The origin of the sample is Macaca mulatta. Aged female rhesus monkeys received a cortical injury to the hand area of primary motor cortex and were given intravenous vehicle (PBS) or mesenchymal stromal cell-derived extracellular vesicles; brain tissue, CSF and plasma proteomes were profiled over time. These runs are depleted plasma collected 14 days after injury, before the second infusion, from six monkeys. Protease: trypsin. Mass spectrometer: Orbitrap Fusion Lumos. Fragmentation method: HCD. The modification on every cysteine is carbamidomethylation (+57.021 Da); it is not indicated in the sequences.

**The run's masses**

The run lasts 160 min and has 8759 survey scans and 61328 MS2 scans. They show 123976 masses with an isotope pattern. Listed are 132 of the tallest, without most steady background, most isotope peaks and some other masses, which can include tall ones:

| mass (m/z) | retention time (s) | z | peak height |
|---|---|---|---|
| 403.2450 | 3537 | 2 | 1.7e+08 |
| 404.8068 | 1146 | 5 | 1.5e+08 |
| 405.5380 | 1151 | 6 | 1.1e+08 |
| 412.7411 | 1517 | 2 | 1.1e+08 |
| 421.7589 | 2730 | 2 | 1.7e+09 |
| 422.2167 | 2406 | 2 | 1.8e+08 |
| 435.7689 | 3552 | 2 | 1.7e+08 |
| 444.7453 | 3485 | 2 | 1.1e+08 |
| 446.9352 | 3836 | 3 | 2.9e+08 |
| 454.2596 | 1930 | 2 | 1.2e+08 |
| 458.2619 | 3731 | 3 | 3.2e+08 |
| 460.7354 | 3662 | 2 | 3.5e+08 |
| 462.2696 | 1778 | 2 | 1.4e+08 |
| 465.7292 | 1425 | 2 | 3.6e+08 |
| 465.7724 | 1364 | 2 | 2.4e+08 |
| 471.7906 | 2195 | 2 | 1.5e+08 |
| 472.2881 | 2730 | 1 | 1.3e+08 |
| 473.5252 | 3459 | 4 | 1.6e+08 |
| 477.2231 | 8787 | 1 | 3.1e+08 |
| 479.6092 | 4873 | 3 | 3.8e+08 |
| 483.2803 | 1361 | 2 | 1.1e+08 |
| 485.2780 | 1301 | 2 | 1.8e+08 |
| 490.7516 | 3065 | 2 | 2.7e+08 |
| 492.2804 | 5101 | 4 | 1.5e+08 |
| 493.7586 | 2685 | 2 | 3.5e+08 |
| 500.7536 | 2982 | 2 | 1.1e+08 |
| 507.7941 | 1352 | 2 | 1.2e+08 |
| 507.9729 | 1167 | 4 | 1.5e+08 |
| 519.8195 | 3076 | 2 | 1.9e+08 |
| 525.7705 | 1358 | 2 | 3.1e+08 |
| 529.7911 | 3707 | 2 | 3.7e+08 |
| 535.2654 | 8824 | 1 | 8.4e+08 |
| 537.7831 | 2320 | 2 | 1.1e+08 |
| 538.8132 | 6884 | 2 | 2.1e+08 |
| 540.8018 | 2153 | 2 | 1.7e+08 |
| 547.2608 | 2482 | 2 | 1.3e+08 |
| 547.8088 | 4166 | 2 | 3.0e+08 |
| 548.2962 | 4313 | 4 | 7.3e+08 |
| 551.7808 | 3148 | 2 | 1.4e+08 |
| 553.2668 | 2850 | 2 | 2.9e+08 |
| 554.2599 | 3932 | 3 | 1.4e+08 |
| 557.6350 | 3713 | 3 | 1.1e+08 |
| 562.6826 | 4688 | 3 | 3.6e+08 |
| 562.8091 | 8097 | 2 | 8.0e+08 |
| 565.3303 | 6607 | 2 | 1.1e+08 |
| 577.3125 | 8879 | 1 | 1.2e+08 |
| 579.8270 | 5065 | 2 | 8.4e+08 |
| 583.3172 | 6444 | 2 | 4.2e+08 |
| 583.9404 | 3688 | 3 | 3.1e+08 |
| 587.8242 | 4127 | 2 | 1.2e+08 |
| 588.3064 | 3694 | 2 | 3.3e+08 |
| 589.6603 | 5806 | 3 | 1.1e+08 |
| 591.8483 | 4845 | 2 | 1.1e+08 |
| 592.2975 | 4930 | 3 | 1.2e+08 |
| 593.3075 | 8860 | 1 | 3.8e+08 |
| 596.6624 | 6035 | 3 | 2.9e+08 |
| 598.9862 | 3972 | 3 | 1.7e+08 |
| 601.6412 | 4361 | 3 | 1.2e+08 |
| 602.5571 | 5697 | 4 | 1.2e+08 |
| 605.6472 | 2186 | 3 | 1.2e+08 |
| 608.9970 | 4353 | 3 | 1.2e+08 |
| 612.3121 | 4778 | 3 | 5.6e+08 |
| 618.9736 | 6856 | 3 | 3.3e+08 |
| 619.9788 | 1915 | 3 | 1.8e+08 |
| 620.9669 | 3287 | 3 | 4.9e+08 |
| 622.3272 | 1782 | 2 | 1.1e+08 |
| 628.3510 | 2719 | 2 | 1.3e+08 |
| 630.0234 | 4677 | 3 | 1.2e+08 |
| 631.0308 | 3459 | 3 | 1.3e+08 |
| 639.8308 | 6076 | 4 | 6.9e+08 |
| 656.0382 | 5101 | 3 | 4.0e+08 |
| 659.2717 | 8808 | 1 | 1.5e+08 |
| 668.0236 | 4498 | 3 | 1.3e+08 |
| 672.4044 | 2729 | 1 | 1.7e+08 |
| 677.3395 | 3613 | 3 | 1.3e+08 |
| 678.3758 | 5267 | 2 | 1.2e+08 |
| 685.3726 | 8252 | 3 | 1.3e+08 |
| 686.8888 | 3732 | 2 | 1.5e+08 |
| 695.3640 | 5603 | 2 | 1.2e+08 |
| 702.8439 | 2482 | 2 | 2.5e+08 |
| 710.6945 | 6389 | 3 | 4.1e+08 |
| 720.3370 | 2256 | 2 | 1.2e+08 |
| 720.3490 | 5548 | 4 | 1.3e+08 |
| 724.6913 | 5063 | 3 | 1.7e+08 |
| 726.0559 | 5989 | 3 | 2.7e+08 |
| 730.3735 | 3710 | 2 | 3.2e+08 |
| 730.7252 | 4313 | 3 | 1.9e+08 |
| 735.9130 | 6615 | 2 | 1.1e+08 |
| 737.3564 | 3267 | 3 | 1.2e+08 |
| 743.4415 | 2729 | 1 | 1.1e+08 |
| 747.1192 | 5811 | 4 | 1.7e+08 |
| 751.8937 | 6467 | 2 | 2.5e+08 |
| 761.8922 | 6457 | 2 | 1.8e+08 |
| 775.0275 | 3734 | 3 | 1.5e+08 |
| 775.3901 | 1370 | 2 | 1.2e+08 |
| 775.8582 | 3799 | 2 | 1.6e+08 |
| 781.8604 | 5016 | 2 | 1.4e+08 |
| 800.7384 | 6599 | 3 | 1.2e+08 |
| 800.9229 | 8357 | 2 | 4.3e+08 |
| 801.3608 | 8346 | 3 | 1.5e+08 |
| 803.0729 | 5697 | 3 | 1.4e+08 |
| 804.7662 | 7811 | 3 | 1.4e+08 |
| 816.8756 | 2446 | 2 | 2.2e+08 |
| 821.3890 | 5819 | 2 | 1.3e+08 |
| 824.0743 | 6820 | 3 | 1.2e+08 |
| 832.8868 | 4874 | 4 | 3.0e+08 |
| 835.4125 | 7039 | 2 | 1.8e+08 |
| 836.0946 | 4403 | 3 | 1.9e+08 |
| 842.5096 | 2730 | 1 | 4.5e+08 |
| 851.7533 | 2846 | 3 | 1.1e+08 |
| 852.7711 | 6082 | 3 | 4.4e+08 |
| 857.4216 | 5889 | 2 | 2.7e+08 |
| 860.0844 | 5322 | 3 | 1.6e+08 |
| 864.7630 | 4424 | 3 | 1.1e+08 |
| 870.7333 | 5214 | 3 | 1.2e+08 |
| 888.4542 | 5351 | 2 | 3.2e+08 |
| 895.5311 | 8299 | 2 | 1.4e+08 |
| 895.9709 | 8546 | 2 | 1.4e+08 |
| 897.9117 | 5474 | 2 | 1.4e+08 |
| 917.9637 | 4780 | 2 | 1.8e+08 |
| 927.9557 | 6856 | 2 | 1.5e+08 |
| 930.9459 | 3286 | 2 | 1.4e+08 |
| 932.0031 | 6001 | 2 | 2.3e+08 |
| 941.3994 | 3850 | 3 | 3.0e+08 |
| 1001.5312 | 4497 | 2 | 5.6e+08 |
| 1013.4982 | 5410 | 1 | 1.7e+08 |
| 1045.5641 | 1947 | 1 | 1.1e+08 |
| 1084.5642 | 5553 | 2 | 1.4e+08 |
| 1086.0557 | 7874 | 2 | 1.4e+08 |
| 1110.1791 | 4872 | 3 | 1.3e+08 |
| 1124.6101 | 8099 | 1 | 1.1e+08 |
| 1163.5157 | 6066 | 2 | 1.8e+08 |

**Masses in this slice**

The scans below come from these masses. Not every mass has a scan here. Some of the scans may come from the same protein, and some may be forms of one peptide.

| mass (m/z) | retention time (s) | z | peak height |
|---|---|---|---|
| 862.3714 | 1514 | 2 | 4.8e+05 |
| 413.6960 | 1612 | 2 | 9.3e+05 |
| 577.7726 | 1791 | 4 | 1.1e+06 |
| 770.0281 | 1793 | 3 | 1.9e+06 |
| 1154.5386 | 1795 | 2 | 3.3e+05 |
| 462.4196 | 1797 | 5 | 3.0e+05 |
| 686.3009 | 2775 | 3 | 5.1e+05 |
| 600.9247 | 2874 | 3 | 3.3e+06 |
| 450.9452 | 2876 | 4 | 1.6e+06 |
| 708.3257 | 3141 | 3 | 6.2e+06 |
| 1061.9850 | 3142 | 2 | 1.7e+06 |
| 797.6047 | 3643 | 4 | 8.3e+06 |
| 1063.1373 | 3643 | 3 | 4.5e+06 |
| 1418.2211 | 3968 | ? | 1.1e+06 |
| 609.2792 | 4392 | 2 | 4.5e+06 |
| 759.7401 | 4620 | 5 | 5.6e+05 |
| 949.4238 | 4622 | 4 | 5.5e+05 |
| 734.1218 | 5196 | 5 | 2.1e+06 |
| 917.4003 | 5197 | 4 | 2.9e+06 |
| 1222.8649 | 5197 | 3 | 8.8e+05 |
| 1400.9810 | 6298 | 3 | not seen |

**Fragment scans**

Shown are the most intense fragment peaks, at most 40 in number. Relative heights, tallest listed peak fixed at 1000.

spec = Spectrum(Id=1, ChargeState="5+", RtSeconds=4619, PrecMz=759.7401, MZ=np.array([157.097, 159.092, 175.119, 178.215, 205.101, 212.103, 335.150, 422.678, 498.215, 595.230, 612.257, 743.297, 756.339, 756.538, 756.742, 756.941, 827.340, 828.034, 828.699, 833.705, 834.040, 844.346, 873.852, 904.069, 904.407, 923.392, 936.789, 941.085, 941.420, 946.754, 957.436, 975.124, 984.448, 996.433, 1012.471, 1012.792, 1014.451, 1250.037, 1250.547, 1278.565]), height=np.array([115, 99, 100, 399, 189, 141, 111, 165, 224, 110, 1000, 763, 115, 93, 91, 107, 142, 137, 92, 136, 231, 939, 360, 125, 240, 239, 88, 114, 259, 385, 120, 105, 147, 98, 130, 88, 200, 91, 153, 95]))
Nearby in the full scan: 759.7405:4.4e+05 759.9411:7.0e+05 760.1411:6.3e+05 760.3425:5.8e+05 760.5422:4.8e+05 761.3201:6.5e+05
Assignment: KCQSWSSMTPHWHEKTPENFPNAGLTMNYCR (0.90)
From: Plasminogen (PLG, P12545)
Annotation:
159.092 imm. W
175.119 y1
212.103 int. PN
335.150 y2
422.678 y6^2+
498.215 y3
595.230 y4-17
612.257 y4
743.297 y5
756.339 p-17^5+
756.538 p-17^5+ iso1
756.742 p-17^5+ iso2
756.941 p-17^5+ iso3
833.705 b20^3+
834.040 b20^3+ iso1
844.346 y6
904.069 b22^3+
904.407 b22^3+ iso1
946.754 b24^3+
957.436 y7
984.448 b25^3+
996.433 y8-18
1014.451 y8
1278.565 y11-18

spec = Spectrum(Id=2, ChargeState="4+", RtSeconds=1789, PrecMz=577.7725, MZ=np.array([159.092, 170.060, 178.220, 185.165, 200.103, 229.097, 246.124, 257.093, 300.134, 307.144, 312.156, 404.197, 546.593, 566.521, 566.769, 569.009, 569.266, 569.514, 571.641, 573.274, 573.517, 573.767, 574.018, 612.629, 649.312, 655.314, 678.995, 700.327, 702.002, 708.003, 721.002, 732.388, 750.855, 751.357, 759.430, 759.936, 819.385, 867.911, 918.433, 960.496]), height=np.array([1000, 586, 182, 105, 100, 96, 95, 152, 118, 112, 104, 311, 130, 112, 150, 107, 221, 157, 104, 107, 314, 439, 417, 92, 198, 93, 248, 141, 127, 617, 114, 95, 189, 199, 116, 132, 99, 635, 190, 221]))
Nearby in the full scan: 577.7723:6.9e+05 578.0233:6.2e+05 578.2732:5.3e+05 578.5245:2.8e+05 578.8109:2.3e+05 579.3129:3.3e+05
Assignment: WSAQTPHTHNRTPENFPCK (0.99)
From: Plasminogen (PLG, P12545)
Annotation:
159.092 imm. W
200.103 int. AQ
246.124 a2
307.144 y2
404.197 y3
546.593 y13^3+
573.274 p-18^4+
573.517 p-17^4+
573.767 p-17^4+ iso1
574.018 p-17^4+ iso2
612.629 y15^3+
655.314 y16^3+
678.995 y17^3+
700.327 y11^2+
708.003 y18^3+
750.855 y12^2+
751.357 y12^2+ iso1
819.385 y13^2+
867.911 y14^2+
918.433 y15^2+

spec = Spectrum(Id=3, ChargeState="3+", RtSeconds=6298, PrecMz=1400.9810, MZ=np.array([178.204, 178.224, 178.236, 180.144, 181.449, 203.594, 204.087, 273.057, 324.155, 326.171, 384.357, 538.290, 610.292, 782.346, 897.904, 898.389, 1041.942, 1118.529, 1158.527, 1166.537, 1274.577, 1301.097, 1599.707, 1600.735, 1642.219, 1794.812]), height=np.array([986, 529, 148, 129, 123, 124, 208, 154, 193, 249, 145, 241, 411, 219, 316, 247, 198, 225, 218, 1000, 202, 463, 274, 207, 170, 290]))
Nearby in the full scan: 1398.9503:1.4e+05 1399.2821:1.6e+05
Assignment: IPSCESSPVSTEPLDPTAPPELTPVVQECYHGDGQSYR with an M+1 precursor (0.60); alternatively something unlisted (0.40)
From: Plasminogen (PLG, P12545), if the peptide is right
Annotation:
324.155 int. PPE
326.171 int. PLD
538.290 int. PPELT
610.292 y5
782.346 y7
897.904 y15^2+
1166.537 y20^2+
1274.577 b12
1301.097 y23^2+
1599.707 b15
1794.812 y15

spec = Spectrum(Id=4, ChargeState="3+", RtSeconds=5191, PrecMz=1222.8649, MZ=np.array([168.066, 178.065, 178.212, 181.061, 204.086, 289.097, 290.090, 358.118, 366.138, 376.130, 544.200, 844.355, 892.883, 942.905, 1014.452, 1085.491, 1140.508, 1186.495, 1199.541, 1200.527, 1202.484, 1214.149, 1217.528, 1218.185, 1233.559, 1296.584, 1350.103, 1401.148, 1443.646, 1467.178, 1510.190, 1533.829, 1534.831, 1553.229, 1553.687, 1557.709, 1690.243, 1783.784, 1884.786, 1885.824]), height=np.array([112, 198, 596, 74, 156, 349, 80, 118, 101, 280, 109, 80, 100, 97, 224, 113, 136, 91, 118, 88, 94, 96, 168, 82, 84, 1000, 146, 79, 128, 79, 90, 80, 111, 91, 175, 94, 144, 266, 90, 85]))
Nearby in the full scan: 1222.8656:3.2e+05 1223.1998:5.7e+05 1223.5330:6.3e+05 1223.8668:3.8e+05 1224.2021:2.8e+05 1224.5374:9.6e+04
Assignment: CQSWSSMTPHWHEKTPENFPNAGLTMNYCR (0.90)
From: Plasminogen (PLG, P12545)
Annotation:
289.097 b2
358.118 b3-18
376.130 b3
544.200 b4-18
844.355 y6
942.905 y16^2+
1014.452 y8
1085.491 y9
1199.541 y10
1202.484 b10
1296.584 y11
1350.103 y22^2+
1443.646 y12
1557.709 y13
1783.784 y15

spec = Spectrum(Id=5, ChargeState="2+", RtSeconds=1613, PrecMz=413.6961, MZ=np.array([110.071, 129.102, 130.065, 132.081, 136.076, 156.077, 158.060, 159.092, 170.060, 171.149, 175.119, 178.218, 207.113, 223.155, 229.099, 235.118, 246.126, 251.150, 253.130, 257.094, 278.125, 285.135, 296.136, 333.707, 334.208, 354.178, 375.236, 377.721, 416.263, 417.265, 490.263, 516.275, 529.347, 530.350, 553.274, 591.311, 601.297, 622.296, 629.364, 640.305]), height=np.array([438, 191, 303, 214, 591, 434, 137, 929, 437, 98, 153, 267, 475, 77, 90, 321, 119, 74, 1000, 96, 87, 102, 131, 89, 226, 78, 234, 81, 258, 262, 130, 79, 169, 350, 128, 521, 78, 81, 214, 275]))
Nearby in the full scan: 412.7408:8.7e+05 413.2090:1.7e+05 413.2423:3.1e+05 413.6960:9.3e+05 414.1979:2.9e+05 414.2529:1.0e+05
Assignment: WSAQTPH (0.99)
From: Plasminogen (PLG, P12545)
Annotation:
110.071 imm. H
156.077 y1
159.092 imm. W
235.118 y2-18
246.126 a2
253.130 y2
354.178 y3
553.274 y5
622.296 y6-18
640.305 y6

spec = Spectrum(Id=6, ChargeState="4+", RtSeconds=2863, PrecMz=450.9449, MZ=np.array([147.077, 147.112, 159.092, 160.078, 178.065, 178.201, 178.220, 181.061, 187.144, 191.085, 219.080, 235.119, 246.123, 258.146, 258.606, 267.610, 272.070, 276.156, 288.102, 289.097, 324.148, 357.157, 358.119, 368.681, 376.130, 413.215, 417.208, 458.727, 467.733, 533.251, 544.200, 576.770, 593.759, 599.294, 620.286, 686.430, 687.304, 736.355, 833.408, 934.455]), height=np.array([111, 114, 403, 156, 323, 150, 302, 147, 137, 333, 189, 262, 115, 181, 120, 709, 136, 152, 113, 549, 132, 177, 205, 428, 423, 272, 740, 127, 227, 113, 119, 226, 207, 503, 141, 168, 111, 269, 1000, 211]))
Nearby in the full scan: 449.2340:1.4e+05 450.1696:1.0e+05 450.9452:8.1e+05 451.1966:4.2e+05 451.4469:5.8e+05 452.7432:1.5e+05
Assignment: CQSWSSMTPHWHEK (0.99)
From: Plasminogen (PLG, P12545)
Annotation:
147.112 y1
159.092 imm. W
191.085 int. SM-28
219.080 int. SM
235.119 int. PH
246.123 y5^3+
258.146 y2-18
272.070 b2-17
276.156 y2
289.097 b2
324.148 int. HW
358.119 b3-18
368.681 y5^2+
376.130 b3
413.215 y3
417.208 y6^2+
458.727 y7-18^2+
467.733 y7^2+
533.251 y8^2+
544.200 b4-18
576.770 y9^2+
599.294 y4
620.286 y10^2+
687.304 int. PHWHE
736.355 y5
833.408 y6
934.455 y7

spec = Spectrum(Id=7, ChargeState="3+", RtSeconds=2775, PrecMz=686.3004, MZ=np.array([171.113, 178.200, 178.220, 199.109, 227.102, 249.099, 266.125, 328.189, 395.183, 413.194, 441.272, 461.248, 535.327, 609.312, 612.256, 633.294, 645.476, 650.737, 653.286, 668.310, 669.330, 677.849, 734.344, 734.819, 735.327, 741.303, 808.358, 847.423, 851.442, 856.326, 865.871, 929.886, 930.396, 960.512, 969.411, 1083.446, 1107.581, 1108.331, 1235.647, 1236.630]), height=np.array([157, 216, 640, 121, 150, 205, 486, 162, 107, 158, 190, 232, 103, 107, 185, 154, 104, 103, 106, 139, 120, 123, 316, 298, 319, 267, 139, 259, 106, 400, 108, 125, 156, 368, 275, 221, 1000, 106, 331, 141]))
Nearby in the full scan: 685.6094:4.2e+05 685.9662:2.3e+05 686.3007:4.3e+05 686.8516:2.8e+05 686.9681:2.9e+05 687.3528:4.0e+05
Assignment: TPENFPCKNLDENYCR (0.99)
From: Plasminogen (PLG, P12545)
Annotation:
171.113 a2
199.109 b2
612.256 y4
668.310 b6-18
734.819 y11^2+
735.327 y11^2+ iso1
741.303 y5
808.358 y12^2+
856.326 y6
929.886 y14^2+
930.396 y14^2+ iso1
969.411 y7
1083.446 y8
Probable co-eluting peptide: HQFLLTGDTQGR (2+), giving b2 266.125, b3 413.194, y4 461.248, y6 633.294, y7 734.344, y8 847.423, y9 960.512, y10 1107.581, y11 1235.647

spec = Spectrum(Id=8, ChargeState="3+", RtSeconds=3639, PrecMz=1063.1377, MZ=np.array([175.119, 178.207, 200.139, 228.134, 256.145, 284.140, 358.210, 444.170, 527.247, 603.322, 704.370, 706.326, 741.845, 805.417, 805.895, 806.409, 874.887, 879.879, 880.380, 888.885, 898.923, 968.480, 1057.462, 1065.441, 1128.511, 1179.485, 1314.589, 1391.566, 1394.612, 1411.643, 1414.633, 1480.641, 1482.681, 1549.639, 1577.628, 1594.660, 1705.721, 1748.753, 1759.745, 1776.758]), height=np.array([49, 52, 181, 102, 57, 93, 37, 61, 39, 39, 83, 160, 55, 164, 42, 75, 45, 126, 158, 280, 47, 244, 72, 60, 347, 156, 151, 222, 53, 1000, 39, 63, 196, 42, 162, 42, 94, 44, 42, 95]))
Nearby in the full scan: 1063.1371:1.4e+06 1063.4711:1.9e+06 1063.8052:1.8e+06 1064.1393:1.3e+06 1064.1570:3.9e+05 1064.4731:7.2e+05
Assignment: NLDENYCRNPDGEKAPWCYTTNSQVR (0.99)
From: Plasminogen (PLG, P12545)
Annotation:
175.119 y1
200.139 a2
228.134 b2
256.145 int. PW-28
284.140 int. PW
444.170 int. PWC
527.247 int. PDGEK
603.322 y5
704.370 y6
706.326 y11^2+
741.845 y12^2+
805.417 y7
805.895 y13^2+
879.879 b15-18^2+
880.380 b15-17^2+
888.885 b15^2+
898.923 y15^2+
968.480 y8
1057.462 p-17^3+
1065.441 b8
1128.511 y9
1179.485 b9
1314.589 y10
1391.566 b11
1394.612 y11-17
1411.643 y11
1480.641 y24^2+
1482.681 y12
1549.639 a13
1577.628 b13
1705.721 b14
1759.745 b15-17
1776.758 b15

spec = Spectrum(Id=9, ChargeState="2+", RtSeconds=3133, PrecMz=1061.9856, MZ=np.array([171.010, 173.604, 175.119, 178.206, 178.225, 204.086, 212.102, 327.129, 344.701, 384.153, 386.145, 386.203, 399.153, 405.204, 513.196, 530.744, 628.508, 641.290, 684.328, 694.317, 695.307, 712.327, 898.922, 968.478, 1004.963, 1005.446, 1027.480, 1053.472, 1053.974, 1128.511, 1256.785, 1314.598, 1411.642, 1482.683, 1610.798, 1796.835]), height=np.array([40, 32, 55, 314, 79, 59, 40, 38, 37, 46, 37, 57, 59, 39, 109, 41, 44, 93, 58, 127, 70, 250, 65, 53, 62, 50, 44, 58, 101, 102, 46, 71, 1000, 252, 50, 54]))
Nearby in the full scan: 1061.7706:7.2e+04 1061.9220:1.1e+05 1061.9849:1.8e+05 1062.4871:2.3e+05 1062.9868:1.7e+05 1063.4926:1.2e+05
Against scan 8, the neutral mass is about 1064.43 Da lighter. Recurring here: that scan's y1, y8, y9, y10, y11, y12 and y15^2+. Moved by the same mass: scan 8's b11 to 327.129 (b3 here), b13 to 513.196 (b5 here), b14 to 641.290 (b6 here), b15 to 712.327 (b7 here).
Assignment: NPDGEKAPWCYTTNSQVR (0.99)
From: Plasminogen (PLG, P12545)
Annotation:
175.119 y1
212.102 b2
327.129 b3
384.153 b4
386.203 int. GEKA
399.153 int. PDGE
513.196 b5
641.290 b6
684.328 a7
694.317 b7-18
695.307 b7-17
712.327 b7
898.922 y15^2+
968.478 y8
1004.963 y17^2+
1053.472 p-17^2+
1053.974 p-17^2+ iso1
1128.511 y9
1314.598 y10
1411.642 y11
1482.683 y12
1610.798 y13
1796.835 y15

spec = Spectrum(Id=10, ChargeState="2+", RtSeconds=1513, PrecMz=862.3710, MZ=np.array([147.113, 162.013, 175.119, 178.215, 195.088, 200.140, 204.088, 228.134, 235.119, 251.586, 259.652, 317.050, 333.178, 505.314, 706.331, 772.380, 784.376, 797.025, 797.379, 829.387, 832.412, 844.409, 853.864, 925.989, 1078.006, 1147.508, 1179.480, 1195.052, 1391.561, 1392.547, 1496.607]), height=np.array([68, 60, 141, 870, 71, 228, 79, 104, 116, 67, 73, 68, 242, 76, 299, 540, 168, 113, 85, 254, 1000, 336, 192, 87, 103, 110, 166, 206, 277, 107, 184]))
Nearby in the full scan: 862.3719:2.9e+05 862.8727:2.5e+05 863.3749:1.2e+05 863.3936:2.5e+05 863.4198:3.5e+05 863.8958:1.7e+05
Compared with scan 8, the neutral mass is about 1463.66 Da lighter. The peaks in common include that scan's b2, b9 and b11.
Assignment: NLDENYCRNPDGEK (0.90)
From: Plasminogen (PLG, P12545)
Annotation:
147.113 y1
200.140 a2
228.134 b2
333.178 y3
853.864 p-17^2+
1179.480 b9
1391.561 b11
1496.607 y12

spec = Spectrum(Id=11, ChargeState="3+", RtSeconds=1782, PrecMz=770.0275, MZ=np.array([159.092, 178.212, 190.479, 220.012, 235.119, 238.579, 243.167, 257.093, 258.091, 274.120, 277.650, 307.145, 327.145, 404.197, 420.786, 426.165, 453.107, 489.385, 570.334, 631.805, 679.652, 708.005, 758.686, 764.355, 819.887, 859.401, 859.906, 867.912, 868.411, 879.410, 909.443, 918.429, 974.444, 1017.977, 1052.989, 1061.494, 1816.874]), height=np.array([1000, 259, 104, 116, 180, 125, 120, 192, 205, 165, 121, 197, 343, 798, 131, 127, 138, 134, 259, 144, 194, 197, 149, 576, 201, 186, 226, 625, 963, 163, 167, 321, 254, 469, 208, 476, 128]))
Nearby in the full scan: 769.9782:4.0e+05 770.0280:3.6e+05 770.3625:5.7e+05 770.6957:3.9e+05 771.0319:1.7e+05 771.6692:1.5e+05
The same neutral mass as scan 2, in a different charge state and at about the same time. The peaks in common include that scan's y2, y3, y14^2+, y15^2+ and y18^3+.
Assignment: WSAQTPHTHNRTPENFPCK (0.90)
From: Plasminogen (PLG, P12545)
Annotation:
159.092 imm. W
235.119 int. PH
258.091 int. PC
274.120 b2
307.145 y2
327.145 b3-18
404.197 y3
631.805 y10^2+
708.005 y18^3+
764.355 p-17^3+
859.401 y14-17^2+
859.906 y14-17^2+ iso1
867.912 y14^2+
868.411 y14^2+ iso1
879.410 b15^2+
909.443 y15-18^2+
918.429 y15^2+
974.444 y8-18
1017.977 y17^2+
1052.989 y18-17^2+
1061.494 y18^2+

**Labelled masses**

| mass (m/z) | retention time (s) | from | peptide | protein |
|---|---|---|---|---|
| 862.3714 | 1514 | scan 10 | NLDENYCRNPDGEK | PLG |
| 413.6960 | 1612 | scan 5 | WSAQTPH | PLG |
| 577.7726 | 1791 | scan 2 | WSAQTPHTHNRTPENFPCK | PLG |
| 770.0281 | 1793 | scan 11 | WSAQTPHTHNRTPENFPCK | PLG |
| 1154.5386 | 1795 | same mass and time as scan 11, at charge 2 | WSAQTPHTHNRTPENFPCK | PLG |
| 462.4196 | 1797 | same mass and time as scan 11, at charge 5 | WSAQTPHTHNRTPENFPCK | PLG |
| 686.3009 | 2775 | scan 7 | TPENFPCKNLDENYCR | PLG |
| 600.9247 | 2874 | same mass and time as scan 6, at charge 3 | CQSWSSMTPHWHEK | PLG |
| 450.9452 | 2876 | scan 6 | CQSWSSMTPHWHEK | PLG |
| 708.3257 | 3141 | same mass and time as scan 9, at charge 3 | NPDGEKAPWCYTTNSQVR | PLG |
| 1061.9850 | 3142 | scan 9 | NPDGEKAPWCYTTNSQVR | PLG |
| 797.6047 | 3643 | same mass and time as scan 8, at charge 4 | NLDENYCRNPDGEKAPWCYTTNSQVR | PLG |
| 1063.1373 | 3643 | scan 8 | NLDENYCRNPDGEKAPWCYTTNSQVR | PLG |
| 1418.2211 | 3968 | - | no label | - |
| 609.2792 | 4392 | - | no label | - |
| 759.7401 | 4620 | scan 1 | KCQSWSSMTPHWHEKTPENFPNAGLTMNYCR | PLG |
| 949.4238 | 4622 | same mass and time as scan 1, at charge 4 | KCQSWSSMTPHWHEKTPENFPNAGLTMNYCR | PLG |
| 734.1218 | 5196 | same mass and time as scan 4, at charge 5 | CQSWSSMTPHWHEKTPENFPNAGLTMNYCR | PLG |
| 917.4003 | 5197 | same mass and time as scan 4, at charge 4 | CQSWSSMTPHWHEKTPENFPNAGLTMNYCR | PLG |
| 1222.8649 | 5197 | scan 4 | CQSWSSMTPHWHEKTPENFPNAGLTMNYCR | PLG |
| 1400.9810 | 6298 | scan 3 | IPSCESSPVSTEPLDPTAPPELTPVVQECYHGDGQSYR with an M+1 precursor (uncertain) | PLG, if the peptide is right |

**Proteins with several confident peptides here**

- Scans 1, 2, 4, 5, 6, 7, 8, 9, 10 and 11: 9 peptides of Plasminogen (PLG, P12545). These scans cover residues 299-343 and 397-427 of its 810 residues. Scan 3 may belong here too.